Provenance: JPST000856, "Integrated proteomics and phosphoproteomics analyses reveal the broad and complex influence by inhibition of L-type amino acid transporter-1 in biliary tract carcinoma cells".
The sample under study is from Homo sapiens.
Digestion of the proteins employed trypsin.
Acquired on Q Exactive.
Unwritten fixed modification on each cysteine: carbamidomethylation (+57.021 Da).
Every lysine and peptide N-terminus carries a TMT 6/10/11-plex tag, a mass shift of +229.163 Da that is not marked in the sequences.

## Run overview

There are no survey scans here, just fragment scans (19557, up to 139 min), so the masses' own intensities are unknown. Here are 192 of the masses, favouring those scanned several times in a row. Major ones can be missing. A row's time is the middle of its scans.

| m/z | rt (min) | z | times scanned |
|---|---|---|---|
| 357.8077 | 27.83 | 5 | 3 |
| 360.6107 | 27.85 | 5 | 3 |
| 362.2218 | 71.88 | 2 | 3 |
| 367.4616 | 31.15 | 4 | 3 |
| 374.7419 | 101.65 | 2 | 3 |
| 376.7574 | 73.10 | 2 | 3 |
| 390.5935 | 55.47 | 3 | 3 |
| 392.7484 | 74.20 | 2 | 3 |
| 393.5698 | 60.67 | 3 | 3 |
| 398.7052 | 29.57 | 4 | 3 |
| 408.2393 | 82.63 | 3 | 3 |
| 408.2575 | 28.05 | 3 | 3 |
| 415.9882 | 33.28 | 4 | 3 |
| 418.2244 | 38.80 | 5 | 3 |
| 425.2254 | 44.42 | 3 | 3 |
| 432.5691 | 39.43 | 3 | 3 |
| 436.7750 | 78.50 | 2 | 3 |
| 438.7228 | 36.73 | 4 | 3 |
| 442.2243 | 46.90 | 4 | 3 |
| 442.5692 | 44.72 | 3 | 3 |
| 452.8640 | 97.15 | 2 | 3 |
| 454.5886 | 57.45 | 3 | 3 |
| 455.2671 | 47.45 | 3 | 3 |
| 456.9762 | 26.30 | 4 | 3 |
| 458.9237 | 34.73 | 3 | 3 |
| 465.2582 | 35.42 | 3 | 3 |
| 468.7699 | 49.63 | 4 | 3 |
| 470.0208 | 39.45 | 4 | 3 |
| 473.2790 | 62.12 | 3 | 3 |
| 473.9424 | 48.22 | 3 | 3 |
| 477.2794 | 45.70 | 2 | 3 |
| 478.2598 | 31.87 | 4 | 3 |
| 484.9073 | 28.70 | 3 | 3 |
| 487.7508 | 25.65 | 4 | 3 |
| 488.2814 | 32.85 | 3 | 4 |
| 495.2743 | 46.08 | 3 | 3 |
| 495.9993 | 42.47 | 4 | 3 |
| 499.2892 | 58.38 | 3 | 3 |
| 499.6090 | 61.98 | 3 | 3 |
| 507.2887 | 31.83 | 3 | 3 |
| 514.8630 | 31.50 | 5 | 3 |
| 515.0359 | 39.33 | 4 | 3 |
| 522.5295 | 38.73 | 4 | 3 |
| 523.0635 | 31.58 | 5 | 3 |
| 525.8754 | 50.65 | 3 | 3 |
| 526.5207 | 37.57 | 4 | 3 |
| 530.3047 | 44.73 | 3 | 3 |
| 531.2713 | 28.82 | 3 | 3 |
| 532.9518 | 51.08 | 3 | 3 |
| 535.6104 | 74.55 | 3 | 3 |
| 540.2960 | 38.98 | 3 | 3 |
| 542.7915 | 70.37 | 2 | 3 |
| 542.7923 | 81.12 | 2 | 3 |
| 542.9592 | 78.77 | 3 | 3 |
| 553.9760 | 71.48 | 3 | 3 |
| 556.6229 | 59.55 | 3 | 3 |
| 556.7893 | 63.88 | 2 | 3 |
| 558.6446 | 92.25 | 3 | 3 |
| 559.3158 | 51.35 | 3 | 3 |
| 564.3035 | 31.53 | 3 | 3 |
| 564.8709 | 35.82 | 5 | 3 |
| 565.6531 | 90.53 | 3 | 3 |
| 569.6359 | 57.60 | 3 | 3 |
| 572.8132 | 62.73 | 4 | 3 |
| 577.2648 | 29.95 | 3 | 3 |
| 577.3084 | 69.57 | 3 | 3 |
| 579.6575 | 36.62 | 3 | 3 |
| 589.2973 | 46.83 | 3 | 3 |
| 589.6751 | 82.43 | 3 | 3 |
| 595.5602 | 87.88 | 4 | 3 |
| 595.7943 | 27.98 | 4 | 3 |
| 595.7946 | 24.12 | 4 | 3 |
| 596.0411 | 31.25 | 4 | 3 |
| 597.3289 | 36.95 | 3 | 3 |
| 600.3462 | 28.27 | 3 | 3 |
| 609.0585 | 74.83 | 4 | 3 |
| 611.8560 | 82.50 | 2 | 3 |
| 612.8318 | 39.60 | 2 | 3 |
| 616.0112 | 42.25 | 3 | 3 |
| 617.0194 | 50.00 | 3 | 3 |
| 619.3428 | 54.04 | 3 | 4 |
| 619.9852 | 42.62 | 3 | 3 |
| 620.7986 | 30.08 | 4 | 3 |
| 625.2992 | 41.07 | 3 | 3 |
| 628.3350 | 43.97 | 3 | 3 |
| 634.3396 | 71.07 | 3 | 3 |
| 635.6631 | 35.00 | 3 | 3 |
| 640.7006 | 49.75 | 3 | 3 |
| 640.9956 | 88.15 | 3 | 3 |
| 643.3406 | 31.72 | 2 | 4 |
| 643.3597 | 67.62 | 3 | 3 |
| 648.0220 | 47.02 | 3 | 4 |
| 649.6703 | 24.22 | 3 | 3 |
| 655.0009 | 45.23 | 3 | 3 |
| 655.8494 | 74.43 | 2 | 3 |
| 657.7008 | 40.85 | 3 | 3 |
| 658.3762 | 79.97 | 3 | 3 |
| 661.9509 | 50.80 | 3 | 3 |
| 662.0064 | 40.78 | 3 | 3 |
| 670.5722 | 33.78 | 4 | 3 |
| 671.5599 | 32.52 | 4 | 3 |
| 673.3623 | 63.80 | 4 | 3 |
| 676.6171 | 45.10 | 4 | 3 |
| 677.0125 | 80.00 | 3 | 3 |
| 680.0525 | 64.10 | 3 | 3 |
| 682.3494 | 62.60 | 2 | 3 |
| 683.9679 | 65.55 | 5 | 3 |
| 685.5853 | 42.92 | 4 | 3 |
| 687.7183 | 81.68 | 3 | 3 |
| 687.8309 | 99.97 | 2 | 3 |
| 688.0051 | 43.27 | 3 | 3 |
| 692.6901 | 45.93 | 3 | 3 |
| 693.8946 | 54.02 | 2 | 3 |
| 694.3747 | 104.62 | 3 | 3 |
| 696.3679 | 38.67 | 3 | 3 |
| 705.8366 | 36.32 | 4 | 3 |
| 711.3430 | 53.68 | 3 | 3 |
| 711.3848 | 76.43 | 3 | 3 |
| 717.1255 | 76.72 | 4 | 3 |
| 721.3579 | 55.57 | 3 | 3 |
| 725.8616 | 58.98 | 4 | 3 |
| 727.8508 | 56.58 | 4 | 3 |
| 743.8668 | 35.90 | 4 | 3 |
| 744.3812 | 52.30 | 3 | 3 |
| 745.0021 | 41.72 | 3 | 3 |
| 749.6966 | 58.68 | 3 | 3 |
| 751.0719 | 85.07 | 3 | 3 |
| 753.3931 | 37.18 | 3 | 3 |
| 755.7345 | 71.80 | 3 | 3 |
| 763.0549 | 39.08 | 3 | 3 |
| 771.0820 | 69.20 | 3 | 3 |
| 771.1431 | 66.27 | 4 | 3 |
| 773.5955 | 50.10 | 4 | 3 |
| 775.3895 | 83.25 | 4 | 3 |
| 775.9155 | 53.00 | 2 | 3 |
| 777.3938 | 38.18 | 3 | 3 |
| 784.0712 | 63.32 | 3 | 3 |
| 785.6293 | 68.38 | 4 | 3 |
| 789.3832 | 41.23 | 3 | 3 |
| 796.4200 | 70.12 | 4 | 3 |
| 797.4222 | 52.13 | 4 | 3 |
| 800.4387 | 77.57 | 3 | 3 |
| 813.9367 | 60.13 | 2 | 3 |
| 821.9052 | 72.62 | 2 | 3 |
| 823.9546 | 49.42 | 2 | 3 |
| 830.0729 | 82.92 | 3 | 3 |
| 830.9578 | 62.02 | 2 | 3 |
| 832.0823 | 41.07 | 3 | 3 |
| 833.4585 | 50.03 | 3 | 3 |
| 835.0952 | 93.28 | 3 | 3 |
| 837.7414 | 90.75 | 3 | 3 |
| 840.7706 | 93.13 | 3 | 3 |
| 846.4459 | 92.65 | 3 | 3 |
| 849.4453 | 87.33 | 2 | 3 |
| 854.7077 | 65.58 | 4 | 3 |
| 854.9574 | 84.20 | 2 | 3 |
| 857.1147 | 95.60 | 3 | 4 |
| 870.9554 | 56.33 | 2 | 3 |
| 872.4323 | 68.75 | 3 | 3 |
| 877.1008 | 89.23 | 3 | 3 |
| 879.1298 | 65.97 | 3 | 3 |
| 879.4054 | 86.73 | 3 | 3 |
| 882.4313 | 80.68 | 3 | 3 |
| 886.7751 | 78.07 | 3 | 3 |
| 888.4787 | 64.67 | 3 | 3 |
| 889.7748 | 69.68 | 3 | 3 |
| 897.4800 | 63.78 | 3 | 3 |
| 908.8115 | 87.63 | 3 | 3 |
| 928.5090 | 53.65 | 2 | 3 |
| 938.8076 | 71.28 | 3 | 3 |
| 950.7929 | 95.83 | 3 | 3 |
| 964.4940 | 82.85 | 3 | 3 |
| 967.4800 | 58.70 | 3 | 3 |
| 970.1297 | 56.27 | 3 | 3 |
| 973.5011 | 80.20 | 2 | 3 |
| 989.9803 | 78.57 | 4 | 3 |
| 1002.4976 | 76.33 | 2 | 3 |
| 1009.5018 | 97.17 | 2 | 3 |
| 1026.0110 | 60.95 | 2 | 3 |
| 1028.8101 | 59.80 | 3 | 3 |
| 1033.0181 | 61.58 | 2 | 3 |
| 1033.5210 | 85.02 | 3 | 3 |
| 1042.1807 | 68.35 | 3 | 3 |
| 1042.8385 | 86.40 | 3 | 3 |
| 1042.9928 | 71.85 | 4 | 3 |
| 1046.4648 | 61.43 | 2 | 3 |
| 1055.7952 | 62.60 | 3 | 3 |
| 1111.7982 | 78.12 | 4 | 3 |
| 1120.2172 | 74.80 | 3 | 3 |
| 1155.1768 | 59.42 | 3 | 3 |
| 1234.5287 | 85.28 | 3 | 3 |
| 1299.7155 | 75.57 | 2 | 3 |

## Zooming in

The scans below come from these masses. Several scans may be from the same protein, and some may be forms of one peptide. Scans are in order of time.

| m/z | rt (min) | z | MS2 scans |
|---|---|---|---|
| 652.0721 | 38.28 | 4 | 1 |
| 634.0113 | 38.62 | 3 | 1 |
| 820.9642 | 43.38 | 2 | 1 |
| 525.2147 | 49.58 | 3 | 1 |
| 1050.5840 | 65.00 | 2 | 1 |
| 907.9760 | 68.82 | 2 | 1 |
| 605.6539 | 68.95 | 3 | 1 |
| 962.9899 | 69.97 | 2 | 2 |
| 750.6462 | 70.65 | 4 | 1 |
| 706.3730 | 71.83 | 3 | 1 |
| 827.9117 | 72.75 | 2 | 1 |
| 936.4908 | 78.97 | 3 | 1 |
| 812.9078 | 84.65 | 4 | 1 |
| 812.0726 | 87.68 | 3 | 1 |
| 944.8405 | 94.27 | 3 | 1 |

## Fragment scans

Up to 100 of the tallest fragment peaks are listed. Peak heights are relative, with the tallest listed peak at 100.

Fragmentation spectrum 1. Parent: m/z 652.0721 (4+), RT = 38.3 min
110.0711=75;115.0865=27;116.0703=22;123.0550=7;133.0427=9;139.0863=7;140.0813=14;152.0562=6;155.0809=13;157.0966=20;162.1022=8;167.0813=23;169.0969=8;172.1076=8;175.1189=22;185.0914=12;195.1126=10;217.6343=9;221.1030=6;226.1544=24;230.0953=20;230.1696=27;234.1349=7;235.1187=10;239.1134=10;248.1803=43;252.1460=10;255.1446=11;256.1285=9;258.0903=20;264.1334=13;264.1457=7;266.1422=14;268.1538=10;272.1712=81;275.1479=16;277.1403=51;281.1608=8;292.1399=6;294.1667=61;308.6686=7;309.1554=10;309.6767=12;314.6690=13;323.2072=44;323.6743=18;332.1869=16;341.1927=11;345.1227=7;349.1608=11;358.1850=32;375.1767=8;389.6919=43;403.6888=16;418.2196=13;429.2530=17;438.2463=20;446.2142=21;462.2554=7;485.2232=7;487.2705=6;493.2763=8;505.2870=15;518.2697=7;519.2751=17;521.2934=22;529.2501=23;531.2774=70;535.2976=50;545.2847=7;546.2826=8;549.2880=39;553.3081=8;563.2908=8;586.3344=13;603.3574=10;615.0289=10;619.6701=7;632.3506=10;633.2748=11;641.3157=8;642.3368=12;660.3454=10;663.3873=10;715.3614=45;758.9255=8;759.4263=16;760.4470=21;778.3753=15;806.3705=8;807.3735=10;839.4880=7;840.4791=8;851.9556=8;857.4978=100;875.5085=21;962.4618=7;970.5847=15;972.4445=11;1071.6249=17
Candidate: unknown

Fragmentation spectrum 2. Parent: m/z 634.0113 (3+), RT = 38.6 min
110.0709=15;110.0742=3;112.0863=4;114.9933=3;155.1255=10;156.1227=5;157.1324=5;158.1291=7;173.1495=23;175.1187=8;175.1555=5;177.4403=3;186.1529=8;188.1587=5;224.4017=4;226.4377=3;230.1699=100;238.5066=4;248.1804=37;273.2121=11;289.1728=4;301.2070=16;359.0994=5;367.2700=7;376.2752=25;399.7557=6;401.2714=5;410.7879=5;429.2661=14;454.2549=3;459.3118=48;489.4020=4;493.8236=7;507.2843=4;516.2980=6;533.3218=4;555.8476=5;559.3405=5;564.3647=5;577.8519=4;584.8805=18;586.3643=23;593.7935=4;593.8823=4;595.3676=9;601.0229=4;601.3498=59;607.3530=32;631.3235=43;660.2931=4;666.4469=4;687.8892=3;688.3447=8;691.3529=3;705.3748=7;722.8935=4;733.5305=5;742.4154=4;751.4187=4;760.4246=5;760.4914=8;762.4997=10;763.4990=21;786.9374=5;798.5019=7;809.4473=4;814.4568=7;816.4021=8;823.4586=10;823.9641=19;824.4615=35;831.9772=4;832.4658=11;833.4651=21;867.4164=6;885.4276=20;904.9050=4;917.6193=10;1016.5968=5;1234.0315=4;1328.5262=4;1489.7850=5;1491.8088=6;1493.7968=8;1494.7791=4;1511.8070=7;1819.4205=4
Candidate: AQSDGQS(+79.97)PSKK
P(correct): 99%
Matched peaks: 376.2752 is y1 | 733.5305 is y2 | 367.2700 is y2++ | 410.7879 is y3++ | 917.6193 is y4 | 459.3118 is y4++ | 301.2070 is b1 | 429.2661 is b2 | 516.2980 is b3 | 631.3235 is b4 | 688.3447 is b5 | 816.4021 is b6 | 493.8236 is y5-H3PO4++ | 586.3643 is y7-H3PO4++ | 751.4187 is y10-H3PO4++ | 885.4276 is b7-H3PO4 | 273.2121 is a1 | 401.2714 is a2 | 601.3498 is precursor-H3PO4+++ | 230.1699 is cleaved tag

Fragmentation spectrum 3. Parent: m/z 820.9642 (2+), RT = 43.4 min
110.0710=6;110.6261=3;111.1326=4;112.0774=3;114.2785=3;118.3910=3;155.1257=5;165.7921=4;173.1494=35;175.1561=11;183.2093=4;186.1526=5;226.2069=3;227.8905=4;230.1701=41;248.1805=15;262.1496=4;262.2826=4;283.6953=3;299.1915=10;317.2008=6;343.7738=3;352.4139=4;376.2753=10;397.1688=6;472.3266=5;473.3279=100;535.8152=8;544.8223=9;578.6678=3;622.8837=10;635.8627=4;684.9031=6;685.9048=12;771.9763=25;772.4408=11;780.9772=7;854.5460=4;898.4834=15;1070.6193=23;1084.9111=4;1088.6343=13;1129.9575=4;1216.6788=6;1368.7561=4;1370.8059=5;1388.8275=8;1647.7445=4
Candidate: S(+79.97)PTKTDPK
P(correct): 98%
Matched peaks: 376.2753 is y1 | 473.3279 is y2 | 622.8837 is y7++ | 397.1688 is b1 | 854.5460 is b4-H3PO4 | 1070.6193 is b6-H3PO4 | 535.8152 is b6-H3PO4++ | 771.9763 is precursor-H3PO4++ | 772.4408 is internal PTKTD | 230.1701 is cleaved tag

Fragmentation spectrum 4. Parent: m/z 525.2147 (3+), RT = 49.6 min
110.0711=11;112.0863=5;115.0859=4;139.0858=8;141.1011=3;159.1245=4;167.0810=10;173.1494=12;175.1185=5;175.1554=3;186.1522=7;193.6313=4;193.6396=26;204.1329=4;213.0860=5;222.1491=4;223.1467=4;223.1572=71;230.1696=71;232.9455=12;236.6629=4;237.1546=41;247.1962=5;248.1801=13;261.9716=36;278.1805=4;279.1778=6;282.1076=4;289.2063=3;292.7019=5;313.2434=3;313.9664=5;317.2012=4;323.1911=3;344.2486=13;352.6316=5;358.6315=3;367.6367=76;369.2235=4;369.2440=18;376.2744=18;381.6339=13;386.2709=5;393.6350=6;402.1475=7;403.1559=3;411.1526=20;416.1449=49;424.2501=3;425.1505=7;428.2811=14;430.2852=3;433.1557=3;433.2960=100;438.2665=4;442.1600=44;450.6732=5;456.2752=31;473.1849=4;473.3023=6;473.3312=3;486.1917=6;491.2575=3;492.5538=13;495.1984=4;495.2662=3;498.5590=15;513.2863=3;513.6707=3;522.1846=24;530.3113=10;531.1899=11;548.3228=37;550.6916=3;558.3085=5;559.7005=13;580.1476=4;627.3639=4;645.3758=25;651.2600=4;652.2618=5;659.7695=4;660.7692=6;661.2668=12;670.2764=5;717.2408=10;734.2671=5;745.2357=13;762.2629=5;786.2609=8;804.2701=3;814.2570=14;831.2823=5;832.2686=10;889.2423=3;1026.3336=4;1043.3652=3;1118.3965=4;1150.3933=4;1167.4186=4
Candidate: SS(+79.97)GIS(+79.97)PCFSSR
P(correct): 30%
Also possible: SSGIS(+79.97)PCFS(+79.97)SR, probability 15%; SSGIS(+79.97)PCFSS(+79.97)R, probability 10%; anything else, probability 45%
The fragments leave the site open.
Matched peaks for the leading candidate: 175.1185 is y1 | 317.2012 is b1 | 289.2063 is a1 | 492.5538 is precursor-H3PO4+++ | 112.0863 is imm R-NH3 | 230.1696 is cleaved tag

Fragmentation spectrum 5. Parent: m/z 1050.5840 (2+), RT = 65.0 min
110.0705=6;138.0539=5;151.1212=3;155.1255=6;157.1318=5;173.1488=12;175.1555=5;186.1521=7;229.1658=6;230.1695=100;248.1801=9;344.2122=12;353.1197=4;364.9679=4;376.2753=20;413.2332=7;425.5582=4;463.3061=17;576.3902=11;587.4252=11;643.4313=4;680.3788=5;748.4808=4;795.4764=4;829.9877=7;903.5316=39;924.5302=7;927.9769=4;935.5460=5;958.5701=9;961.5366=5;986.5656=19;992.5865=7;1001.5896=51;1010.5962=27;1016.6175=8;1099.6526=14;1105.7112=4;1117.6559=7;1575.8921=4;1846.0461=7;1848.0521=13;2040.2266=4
Candidate: NS(+79.97)SEKLPTELSK
P(correct): 90%
Also possible: NSS(+79.97)EKLPTELSK, probability 5%
The fragments leave the site open.
Matched peaks for the leading candidate: 376.2753 is y1 | 463.3061 is y2 | 576.3902 is y3 | 903.5316 is y6 | 1016.6175 is y7 | 795.4764 is y10++ | 344.2122 is b1 | 829.9877 is y11-H3PO4++ | 413.2332 is b2-H3PO4 | 986.5656 is b5-H3PO4 | 1099.6526 is b6-H3PO4 | 1001.5896 is precursor-H3PO4++ | 230.1695 is cleaved tag

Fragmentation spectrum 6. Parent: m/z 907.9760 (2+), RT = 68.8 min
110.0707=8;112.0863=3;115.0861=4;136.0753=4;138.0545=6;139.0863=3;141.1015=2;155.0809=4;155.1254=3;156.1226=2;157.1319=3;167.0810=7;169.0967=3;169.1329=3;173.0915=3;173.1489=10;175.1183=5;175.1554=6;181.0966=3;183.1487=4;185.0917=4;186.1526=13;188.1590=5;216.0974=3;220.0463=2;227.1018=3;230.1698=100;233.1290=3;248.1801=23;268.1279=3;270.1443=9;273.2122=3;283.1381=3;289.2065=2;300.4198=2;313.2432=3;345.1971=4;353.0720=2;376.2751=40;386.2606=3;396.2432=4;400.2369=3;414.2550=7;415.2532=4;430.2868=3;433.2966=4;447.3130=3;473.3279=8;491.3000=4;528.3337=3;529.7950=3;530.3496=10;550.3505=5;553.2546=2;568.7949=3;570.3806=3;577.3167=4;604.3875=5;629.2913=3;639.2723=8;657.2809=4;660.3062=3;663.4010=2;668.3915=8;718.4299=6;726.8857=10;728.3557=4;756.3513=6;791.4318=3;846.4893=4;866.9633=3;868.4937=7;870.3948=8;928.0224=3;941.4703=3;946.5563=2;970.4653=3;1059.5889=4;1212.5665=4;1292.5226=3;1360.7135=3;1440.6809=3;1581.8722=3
Candidate: PSY(+79.97)VNVQNLDK
P(correct): 99%
Matched peaks: 376.2751 is y1 | 491.3000 is y2 | 604.3875 is y3 | 718.4299 is y4 | 846.4893 is y5 | 1059.5889 is y7 | 414.2550 is b2 | 657.2809 is b3 | 756.3513 is b4 | 870.3948 is b5 | 396.2432 is b2-H2O | 639.2723 is b3-H2O | 386.2606 is a2 | 629.2913 is a3 | 728.3557 is a4 | 136.0753 is imm Y | 230.1698 is cleaved tag

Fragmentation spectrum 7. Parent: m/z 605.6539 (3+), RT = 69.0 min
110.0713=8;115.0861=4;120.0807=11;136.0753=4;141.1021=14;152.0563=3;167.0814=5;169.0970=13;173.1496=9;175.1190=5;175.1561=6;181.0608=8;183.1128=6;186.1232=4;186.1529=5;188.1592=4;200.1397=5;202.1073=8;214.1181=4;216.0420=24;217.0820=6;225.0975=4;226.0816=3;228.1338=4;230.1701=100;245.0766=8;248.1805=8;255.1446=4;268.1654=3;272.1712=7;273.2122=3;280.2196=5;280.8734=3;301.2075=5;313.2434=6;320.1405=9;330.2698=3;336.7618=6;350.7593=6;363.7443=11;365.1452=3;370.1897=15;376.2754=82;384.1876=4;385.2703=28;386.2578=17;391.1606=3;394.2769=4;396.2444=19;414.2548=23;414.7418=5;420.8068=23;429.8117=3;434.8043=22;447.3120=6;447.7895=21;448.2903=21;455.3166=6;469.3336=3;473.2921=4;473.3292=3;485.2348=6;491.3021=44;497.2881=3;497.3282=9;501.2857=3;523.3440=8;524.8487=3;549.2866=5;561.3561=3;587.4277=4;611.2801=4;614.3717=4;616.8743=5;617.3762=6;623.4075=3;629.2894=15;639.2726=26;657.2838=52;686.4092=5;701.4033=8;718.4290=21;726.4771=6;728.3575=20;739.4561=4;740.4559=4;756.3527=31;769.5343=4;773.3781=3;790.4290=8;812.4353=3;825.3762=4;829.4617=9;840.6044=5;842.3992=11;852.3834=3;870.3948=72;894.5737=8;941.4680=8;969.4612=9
Same neutral mass as scan 6, in a different charge state and at about the same time. The peaks in common include that scan's b2, b3, b4, b5, y1, y2 and y4.
Candidate: PSY(+79.97)VNVQNLDK
P(correct): 99%
Matched peaks: 376.2754 is y1 | 491.3021 is y2 | 718.4290 is y4 | 414.2548 is b2 | 657.2838 is b3 | 756.3527 is b4 | 870.3948 is b5 | 969.4612 is b6 | 473.2921 is y2-H2O | 701.4033 is y4-NH3 | 829.4617 is y5-NH3 | 414.7418 is y5-H2O++ | 396.2444 is b2-H2O | 639.2726 is b3-H2O | 852.3834 is b5-H2O | 386.2578 is a2 | 629.2894 is a3 | 728.3575 is a4 | 842.3992 is a5 | 941.4680 is a6 | 136.0753 is imm Y | 216.0420 is imm Y(ph) | 230.1701 is cleaved tag

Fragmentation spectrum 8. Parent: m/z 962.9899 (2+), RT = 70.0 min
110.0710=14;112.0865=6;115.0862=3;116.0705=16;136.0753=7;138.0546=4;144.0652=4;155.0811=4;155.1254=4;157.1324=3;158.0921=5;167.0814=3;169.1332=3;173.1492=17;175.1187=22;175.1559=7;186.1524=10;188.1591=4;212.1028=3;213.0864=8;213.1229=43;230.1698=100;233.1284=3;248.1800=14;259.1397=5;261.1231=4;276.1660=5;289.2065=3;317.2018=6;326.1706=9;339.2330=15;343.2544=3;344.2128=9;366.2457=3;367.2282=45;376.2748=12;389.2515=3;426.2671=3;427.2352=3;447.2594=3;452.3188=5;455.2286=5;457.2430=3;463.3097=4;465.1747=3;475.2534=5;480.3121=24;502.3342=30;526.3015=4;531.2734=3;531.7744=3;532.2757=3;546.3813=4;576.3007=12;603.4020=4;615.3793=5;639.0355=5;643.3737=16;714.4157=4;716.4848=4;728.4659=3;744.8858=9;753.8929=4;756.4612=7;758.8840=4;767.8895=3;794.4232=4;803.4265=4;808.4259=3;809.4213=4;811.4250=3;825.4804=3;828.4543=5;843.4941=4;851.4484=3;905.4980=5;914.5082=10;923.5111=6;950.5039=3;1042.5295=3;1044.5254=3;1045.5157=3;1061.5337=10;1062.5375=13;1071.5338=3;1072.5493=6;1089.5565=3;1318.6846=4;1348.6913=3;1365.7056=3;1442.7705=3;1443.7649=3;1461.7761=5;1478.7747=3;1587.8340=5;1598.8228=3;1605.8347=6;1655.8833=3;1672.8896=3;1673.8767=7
Candidate: HLYISSS(+79.97)NPDLITR
P(correct): 55%
Also possible: HLYISS(+79.97)SNPDLITR, probability 40%
The fragments leave the site open.
Matched peaks for the leading candidate: 175.1187 is y1 | 276.1660 is y2 | 389.2515 is y3 | 502.3342 is y4 | 714.4157 is y6 | 828.4543 is y7 | 367.2282 is b1 | 480.3121 is b2 | 643.3737 is b3 | 756.4612 is b4 | 843.4941 is b5 | 158.0921 is y1-NH3 | 259.1397 is y2-NH3 | 811.4250 is y7-NH3 | 1071.5338 is y10-H3PO4 | 825.4804 is b5-H2O | 339.2330 is a1 | 452.3188 is a2 | 615.3793 is a3 | 728.4659 is a4 | 326.1706 is internal PDL | 110.0710 is imm H | 112.0865 is imm R-NH3 | 136.0753 is imm Y | 230.1698 is cleaved tag

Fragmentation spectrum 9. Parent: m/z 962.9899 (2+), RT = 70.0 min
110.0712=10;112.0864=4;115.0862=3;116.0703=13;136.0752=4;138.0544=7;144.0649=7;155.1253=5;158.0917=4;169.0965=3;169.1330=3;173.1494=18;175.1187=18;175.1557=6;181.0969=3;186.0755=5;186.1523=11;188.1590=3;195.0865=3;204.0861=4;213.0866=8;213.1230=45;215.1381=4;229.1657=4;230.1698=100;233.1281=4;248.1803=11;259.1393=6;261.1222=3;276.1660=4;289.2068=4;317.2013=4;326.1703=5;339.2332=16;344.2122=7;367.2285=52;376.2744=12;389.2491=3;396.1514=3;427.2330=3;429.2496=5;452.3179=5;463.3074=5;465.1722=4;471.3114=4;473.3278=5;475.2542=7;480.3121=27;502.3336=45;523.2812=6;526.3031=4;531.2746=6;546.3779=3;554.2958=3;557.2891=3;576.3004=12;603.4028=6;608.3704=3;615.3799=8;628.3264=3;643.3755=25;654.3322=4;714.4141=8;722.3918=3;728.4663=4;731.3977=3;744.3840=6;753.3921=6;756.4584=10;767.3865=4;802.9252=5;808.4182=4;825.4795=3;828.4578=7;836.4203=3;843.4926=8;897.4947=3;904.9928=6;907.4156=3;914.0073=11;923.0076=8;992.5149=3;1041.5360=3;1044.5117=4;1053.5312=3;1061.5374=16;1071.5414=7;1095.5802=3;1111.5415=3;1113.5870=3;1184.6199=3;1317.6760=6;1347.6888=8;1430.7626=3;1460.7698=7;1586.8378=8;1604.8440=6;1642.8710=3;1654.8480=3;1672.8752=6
Candidate: HLYISSS(+79.97)NPDLITR
P(correct): 55%
Also possible: HLYISS(+79.97)SNPDLITR, probability 40%
The fragments leave the site open.
Matched peaks for the leading candidate: 175.1187 is y1 | 276.1660 is y2 | 389.2491 is y3 | 502.3336 is y4 | 714.4141 is y6 | 828.4578 is y7 | 367.2285 is b1 | 480.3121 is b2 | 643.3755 is b3 | 756.4584 is b4 | 843.4926 is b5 | 158.0917 is y1-NH3 | 259.1393 is y2-NH3 | 1071.5414 is y10-H3PO4 | 1184.6199 is y11-H3PO4 | 1347.6888 is y12-H3PO4 | 1460.7698 is y13-H3PO4 | 825.4795 is b5-H2O | 1113.5870 is b8-H3PO4 | 339.2332 is a1 | 452.3179 is a2 | 615.3799 is a3 | 728.4663 is a4 | 914.0073 is precursor-H3PO4++ | 326.1703 is internal PDL | 110.0712 is imm H | 112.0864 is imm R-NH3 | 136.0752 is imm Y | 230.1698 is cleaved tag

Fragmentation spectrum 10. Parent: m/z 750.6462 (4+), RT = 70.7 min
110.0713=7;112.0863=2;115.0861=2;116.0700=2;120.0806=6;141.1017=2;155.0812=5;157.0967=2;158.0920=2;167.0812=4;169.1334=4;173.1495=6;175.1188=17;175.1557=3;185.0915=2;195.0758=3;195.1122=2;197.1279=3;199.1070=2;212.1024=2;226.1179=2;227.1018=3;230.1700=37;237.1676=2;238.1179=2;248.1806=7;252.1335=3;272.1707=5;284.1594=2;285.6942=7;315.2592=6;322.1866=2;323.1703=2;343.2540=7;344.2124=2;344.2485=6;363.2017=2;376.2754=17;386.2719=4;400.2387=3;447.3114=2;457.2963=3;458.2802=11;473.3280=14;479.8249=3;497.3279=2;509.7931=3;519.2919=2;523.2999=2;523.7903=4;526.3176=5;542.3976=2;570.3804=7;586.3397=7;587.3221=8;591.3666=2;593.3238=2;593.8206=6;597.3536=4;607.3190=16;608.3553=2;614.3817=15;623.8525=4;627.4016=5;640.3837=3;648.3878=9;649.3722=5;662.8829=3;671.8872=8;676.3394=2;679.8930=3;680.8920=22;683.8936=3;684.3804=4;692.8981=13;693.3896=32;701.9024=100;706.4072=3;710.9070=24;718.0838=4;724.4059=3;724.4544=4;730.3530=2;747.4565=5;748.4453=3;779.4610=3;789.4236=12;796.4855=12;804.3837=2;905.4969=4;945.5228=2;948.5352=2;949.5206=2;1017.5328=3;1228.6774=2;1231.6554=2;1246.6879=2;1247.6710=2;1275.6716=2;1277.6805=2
Candidate: NLS(+79.97)PTPASPNQGPPPQVPVSPGPPK isolated at M+1
P(correct): 65%
Also possible: NLSPT(+79.97)PASPNQGPPPQVPVSPGPPK isolated at M+1, probability 5%; anything else, probability 30%
The fragments leave the site open.
Matched peaks for the leading candidate: 376.2754 is y1 | 473.3280 is y2 | 237.1676 is y2++ | 570.3804 is y3 | 285.6942 is y3++ | 627.4016 is y4 | 724.4544 is y5 | 344.2124 is b1 | 457.2963 is b2 | 706.4072 is y12-NH3++ | 526.3176 is b3-H3PO4 | 804.3837 is b5-H2O | 230.1700 is cleaved tag

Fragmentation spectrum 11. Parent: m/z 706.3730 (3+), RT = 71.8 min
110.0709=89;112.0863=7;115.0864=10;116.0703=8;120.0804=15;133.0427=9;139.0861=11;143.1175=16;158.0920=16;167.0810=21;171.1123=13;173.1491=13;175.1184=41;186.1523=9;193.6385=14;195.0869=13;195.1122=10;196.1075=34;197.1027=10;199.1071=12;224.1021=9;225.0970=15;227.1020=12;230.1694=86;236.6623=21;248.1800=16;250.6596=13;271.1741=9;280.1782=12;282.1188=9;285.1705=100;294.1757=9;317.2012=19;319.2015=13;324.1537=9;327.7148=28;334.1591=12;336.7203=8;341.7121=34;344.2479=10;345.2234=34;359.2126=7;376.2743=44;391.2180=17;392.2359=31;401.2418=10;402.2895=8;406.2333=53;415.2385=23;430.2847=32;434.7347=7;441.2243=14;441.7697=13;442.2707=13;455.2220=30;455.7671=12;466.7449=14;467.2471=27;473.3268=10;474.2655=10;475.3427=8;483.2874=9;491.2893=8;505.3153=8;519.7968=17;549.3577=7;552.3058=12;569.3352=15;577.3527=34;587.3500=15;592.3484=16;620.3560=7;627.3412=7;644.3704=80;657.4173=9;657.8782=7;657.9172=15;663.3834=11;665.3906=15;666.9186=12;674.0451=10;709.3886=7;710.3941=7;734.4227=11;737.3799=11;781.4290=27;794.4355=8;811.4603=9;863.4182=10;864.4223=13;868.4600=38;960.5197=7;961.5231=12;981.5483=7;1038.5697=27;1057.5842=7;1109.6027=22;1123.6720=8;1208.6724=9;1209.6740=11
Candidate: RNS(+79.97)IEVAGLSHGLEGLR
P(correct): 99%
Matched peaks: 175.1184 is y1 | 345.2234 is y3 | 474.2655 is y4 | 587.3500 is y5 | 294.1757 is y5++ | 644.3704 is y6 | 781.4290 is y7 | 391.2180 is y7++ | 868.4600 is y8 | 434.7347 is y8++ | 981.5483 is y9 | 1038.5697 is y10 | 1109.6027 is y11 | 1208.6724 is y12 | 193.6385 is b1++ | 250.6596 is b2++ | 334.1591 is b3++ | 455.2220 is b5++ | 158.0920 is y1-NH3 | 271.1741 is y2-NH3 | 627.3412 is y6-NH3 | 483.2874 is b2-NH3 | 569.3352 is b3-H3PO4 | 285.1705 is b3-H3PO4++ | 341.7121 is b4-H3PO4++ | 811.4603 is b5-H3PO4 | 406.2333 is b5-H3PO4++ | 455.7671 is b6-H3PO4++ | 491.2893 is b7-H3PO4++ | 143.1175 is internal VA-CO | 171.1123 is internal VA | 195.0869 is internal HG | 197.1027 is internal SH-CO | 225.0970 is internal SH | 282.1188 is internal SHG | 110.0709 is imm H | 112.0863 is imm R-NH3 | 230.1694 is cleaved tag | 1209.6740 is y12 isotope

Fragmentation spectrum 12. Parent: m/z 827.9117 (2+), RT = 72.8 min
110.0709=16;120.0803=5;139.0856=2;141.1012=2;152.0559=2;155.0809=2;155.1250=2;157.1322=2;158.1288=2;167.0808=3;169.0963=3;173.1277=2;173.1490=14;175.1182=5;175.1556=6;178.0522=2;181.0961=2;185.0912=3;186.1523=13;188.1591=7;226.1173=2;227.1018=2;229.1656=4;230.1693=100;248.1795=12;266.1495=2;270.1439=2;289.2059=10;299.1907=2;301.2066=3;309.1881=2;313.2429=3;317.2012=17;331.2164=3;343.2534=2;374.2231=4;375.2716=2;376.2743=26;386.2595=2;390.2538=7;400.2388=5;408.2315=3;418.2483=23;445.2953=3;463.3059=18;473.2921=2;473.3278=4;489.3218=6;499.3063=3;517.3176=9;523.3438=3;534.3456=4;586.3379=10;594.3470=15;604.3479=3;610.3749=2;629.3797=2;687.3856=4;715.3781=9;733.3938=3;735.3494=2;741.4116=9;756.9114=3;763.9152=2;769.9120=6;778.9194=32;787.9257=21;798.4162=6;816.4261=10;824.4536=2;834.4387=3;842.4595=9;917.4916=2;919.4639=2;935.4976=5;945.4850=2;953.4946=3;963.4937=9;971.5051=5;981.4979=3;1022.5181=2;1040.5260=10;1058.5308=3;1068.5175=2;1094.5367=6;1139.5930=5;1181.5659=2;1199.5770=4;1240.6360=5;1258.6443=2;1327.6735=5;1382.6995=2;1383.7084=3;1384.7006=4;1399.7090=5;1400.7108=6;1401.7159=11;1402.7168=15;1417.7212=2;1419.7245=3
Candidate: STVS(+79.97)ETFMSK
P(correct): 80%
Also possible: STVSET(+79.97)FMSK, probability 15%
The fragments leave the site open.
Matched peaks for the leading candidate: 376.2743 is y1 | 463.3059 is y2 | 594.3470 is y3 | 741.4116 is y4 | 842.4595 is y5 | 971.5051 is y6 | 317.2012 is b1 | 418.2483 is b2 | 517.3176 is b3 | 445.2953 is y2-H2O | 824.4536 is y5-H2O | 953.4946 is y6-H2O | 1040.5260 is y7-H3PO4 | 1139.5930 is y8-H3PO4 | 1240.6360 is y9-H3PO4 | 400.2388 is b2-H2O | 499.3063 is b3-H2O | 586.3379 is b4-H3PO4 | 715.3781 is b5-H3PO4 | 816.4261 is b6-H3PO4 | 963.4937 is b7-H3PO4 | 1094.5367 is b8-H3PO4 | 1181.5659 is b9-H3PO4 | 289.2059 is a1 | 390.2538 is a2 | 489.3218 is a3 | 778.9194 is precursor-H3PO4++ | 120.0803 is imm F | 230.1693 is cleaved tag

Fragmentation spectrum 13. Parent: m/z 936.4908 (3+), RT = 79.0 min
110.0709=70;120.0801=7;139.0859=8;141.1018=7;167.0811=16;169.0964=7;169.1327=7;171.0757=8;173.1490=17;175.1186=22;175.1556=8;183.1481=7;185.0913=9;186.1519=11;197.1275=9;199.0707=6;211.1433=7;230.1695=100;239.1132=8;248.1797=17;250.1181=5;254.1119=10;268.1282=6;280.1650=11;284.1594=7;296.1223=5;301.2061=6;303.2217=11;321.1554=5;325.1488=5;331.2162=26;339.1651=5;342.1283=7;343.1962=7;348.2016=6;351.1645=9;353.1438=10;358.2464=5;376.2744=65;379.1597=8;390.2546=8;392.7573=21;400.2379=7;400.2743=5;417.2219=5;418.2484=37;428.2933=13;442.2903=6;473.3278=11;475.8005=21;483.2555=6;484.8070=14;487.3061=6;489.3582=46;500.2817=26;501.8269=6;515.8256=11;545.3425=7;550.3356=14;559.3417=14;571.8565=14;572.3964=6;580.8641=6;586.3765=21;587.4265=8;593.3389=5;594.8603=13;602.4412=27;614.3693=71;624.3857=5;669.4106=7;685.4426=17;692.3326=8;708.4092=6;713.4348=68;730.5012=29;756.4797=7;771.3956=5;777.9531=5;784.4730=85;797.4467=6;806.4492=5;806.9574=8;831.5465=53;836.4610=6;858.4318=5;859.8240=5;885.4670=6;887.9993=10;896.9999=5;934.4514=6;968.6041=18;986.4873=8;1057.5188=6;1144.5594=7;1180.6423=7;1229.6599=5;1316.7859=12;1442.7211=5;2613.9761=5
Candidate: TSPVVAPTSEPS(+79.97)S(+79.97)PLHTQLLK
P(correct): 35%
Also possible: TSPVVAPTS(+79.97)EPSS(+79.97)PLHTQLLK, probability 30%; TSPVVAPT(+79.97)SEPSS(+79.97)PLHTQLLK, probability 20%; anything else, probability 15%
The fragments leave the site open.
Matched peaks for the leading candidate: 376.2744 is y1 | 489.3582 is y2 | 602.4412 is y3 | 730.5012 is y4 | 831.5465 is y5 | 968.6041 is y6 | 484.8070 is y6++ | 331.2162 is b1 | 418.2484 is b2 | 614.3693 is b4 | 713.4348 is b5 | 784.4730 is b6 | 475.8005 is y6-H2O++ | 580.8641 is y8-H2O++ | 624.3857 is y9-H3PO4++ | 400.2379 is b2-H2O | 1180.6423 is b10-H2O | 303.2217 is a1 | 390.2546 is a2 | 487.3061 is a3 | 586.3765 is a4 | 685.4426 is a5 | 756.4797 is a6 | 141.1018 is internal AP-CO | 167.0811 is internal SP-H2O | 169.0964 is internal AP | 169.1327 is internal PV-CO | 183.1481 is internal PL-CO | 185.0913 is internal SP | 197.1275 is internal PV | 211.1433 is internal PL | 239.1132 is internal HT | 284.1594 is internal SPV | 343.1962 is internal TQL | 348.2016 is internal PLH | 110.0709 is imm H | 230.1695 is cleaved tag

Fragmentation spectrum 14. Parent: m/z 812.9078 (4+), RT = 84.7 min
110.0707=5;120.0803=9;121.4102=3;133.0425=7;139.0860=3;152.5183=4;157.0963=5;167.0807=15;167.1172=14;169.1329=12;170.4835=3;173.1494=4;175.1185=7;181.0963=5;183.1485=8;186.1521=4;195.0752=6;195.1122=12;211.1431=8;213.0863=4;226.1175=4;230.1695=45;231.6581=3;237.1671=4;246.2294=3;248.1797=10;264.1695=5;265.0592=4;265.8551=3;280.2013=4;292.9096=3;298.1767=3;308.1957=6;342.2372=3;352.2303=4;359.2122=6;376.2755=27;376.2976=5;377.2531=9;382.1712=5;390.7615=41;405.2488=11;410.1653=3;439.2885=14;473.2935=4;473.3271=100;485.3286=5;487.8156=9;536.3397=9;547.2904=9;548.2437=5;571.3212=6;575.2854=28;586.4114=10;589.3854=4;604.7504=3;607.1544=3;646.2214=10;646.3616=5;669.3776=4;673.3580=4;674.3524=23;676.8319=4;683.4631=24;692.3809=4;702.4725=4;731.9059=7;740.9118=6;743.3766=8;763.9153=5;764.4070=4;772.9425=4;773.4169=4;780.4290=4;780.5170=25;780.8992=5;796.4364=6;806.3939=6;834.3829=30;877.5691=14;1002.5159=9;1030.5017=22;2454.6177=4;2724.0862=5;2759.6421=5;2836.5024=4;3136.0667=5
Candidate: ESEVCPVPTNS(+79.97)PS(+79.97)PPPLPPPPPLPK
P(correct): 70%
Also possible: ESEVCPVPT(+79.97)NS(+79.97)PSPPPLPPPPPLPK, probability 15%; ESEVCPVPT(+79.97)NSPS(+79.97)PPPLPPPPPLPK, probability 10%
The fragments leave the site open.
Matched peaks for the leading candidate: 376.2755 is y1 | 473.3271 is y2 | 237.1671 is y2++ | 586.4114 is y3 | 683.4631 is y4 | 342.2372 is y4++ | 780.5170 is y5 | 390.7615 is y5++ | 877.5691 is y6 | 439.2885 is y6++ | 487.8156 is y7++ | 536.3397 is y8++ | 359.2122 is b1 | 575.2854 is b3 | 674.3524 is b4 | 834.3829 is b5 | 1030.5017 is b7 | 547.2904 is a3 | 646.3616 is a4 | 806.3939 is a5 | 1002.5159 is a7 | 167.1172 is internal PP-CO | 183.1485 is internal PL-CO | 195.1122 is internal PP | 211.1431 is internal PL | 265.0592 is internal S(+79.97)P | 298.1767 is internal VPT | 308.1957 is internal PPL | 405.2488 is internal PPPL | 133.0425 is imm C(cam) | 230.1695 is cleaved tag

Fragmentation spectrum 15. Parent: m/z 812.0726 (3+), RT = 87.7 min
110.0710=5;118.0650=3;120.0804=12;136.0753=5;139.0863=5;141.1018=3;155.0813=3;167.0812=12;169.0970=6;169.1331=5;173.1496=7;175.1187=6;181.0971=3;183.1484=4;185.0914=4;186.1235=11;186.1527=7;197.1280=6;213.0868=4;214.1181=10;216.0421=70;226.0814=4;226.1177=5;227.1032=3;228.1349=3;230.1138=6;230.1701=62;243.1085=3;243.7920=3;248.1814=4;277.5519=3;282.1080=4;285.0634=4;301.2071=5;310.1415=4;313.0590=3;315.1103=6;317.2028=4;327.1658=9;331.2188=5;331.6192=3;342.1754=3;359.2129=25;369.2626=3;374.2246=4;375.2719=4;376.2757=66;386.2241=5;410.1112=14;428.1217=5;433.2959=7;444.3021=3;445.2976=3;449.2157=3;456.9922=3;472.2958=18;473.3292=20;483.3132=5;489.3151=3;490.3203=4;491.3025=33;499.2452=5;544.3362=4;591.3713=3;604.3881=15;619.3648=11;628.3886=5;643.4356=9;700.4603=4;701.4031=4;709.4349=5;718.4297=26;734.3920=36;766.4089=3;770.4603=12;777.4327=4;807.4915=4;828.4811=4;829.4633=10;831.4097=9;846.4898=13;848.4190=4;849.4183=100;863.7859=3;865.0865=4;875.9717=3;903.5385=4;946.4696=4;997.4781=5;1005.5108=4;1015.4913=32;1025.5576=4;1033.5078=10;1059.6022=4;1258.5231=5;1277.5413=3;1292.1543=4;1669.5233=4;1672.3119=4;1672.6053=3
Relative to scan 7, this peptide measures about 619.26 Da heavier. Shared peaks include scan 7's y1, y2 and y4. Moved by the same mass: that scan's b2 to 1033.5078 (b7 here).
Candidate: ELFDDPSY(+79.97)VNVQNLDK
P(correct): 90%
Also possible: ELFDDPS(+79.97)YVNVQNLDK, probability 5%
The fragments leave the site open.
Matched peaks for the leading candidate: 376.2757 is y1 | 491.3025 is y2 | 604.3881 is y3 | 718.4297 is y4 | 846.4898 is y5 | 1059.6022 is y7 | 359.2129 is b1 | 472.2958 is b2 | 619.3648 is b3 | 734.3920 is b4 | 849.4183 is b5 | 946.4696 is b6 | 1033.5078 is b7 | 701.4031 is y4-NH3 | 828.4811 is y5-H2O | 829.4633 is y5-NH3 | 831.4097 is b5-H2O | 1015.4913 is b7-H2O | 1258.5231 is b8-H2O | 331.2188 is a1 | 444.3021 is a2 | 591.3713 is a3 | 1005.5108 is a7 | 167.0812 is internal PS-H2O | 185.0914 is internal PS | 186.1235 is internal VN-CO | 213.0868 is internal DP | 214.1181 is internal VN | 228.1349 is internal VQ | 243.1085 is internal QN | 342.1754 is internal NVQ | 410.1112 is internal PSY(+79.97)-H2O | 428.1217 is internal PSY(+79.97) | 120.0804 is imm F | 136.0753 is imm Y | 216.0421 is imm Y(ph) | 230.1701 is cleaved tag

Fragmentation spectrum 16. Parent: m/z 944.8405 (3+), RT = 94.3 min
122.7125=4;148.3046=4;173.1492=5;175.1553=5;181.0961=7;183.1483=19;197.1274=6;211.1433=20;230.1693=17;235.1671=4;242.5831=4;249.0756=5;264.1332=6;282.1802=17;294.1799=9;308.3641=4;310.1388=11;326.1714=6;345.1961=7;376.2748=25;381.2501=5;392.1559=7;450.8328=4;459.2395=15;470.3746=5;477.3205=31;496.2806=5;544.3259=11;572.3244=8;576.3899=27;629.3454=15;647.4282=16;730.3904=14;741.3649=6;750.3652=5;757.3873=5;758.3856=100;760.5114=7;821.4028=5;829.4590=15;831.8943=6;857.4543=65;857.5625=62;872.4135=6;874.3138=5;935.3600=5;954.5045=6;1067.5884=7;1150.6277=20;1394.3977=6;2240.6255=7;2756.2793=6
Candidate: DNLGEVPLT(+79.97)PTEEASLPLAVTK
P(correct): 75%
Also possible: DNLGEVPLTPTEEAS(+79.97)LPLAVTK, probability 10%; DNLGEVPLTPT(+79.97)EEASLPLAVTK, probability 10%
The fragments leave the site open.
Matched peaks for the leading candidate: 376.2748 is y1 | 477.3205 is y2 | 576.3899 is y3 | 647.4282 is y4 | 760.5114 is y5 | 857.5625 is y6 | 345.1961 is b1 | 459.2395 is b2 | 572.3244 is b3 | 629.3454 is b4 | 758.3856 is b5 | 857.4543 is b6 | 954.5045 is b7 | 1067.5884 is b8 | 741.3649 is b5-NH3 | 1150.6277 is b9-H3PO4 | 544.3259 is a3 | 730.3904 is a5 | 829.4590 is a6 | 183.1483 is internal PL-CO | 197.1274 is internal VP | 211.1433 is internal PL | 282.1802 is internal PLA | 326.1714 is internal EVP | 381.2501 is internal PLAV | 392.1559 is internal PLT(+79.97) | 230.1693 is cleaved tag

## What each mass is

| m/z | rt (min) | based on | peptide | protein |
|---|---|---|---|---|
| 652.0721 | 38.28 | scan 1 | unknown | - |
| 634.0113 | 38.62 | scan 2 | AQSDGQS(+79.97)PSKK | AKAP9 |
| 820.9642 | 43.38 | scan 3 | S(+79.97)PTKTDPK | ZNF326 |
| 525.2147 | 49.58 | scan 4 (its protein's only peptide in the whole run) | SS(+79.97)GIS(+79.97)PCFSSR (only a guess) | GLI3, if the peptide is right (rests on one peptide) |
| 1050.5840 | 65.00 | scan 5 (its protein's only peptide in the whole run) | NS(+79.97)SEKLPTELSK (site uncertain) | COIL (rests on one peptide) |
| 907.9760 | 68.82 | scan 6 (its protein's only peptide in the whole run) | PSY(+79.97)VNVQNLDK | SHC1 (rests on one peptide) |
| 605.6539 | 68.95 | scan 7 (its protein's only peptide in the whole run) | PSY(+79.97)VNVQNLDK | SHC1 (rests on one peptide) |
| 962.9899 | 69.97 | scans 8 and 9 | HLYISSS(+79.97)NPDLITR (site uncertain) | PTPN21 |
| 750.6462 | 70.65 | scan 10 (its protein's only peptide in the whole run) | NLS(+79.97)PTPASPNQGPPPQVPVSPGPPK isolated at M+1 (uncertain) | LNPK, if the peptide is right (rests on one peptide) |
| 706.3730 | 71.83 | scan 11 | RNS(+79.97)IEVAGLSHGLEGLR | PTPN21 |
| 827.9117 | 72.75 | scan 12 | STVS(+79.97)ETFMSK (site uncertain) | SRGAP2 (or a close relative) |
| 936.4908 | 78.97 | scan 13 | TSPVVAPTSEPS(+79.97)S(+79.97)PLHTQLLK (site uncertain) | SRGAP2 |
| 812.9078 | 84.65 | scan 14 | ESEVCPVPTNS(+79.97)PS(+79.97)PPPLPPPPPLPK (site uncertain) | ZBTB21 |
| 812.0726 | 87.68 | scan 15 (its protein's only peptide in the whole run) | ELFDDPSY(+79.97)VNVQNLDK (site uncertain) | SHC1 (rests on one peptide) |
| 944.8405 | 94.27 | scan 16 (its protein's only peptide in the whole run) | DNLGEVPLT(+79.97)PTEEASLPLAVTK (site uncertain) | NBEAL2 (rests on one peptide) |

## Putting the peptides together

- Scans 6, 7 and 15: 2 peptides of SHC-transforming protein 1 (SHC1, P29353). These scans cover residues 420-435 of its 583 residues.
- Scans 8, 9 and 11: 2 peptides of Tyrosine-protein phosphatase non-receptor type 21 (PTPN21, Q16825). These scans cover residues 584-597 and 635-651 of its 1174 residues.
- Scans 12 and 13: 2 peptides of SLIT-ROBO Rho GTPase-activating protein 2 (SRGAP2, O75044). These scans cover residues 424-433 and 982-1002 of its 1071 residues. 1 of the peptides could also come from a close relative.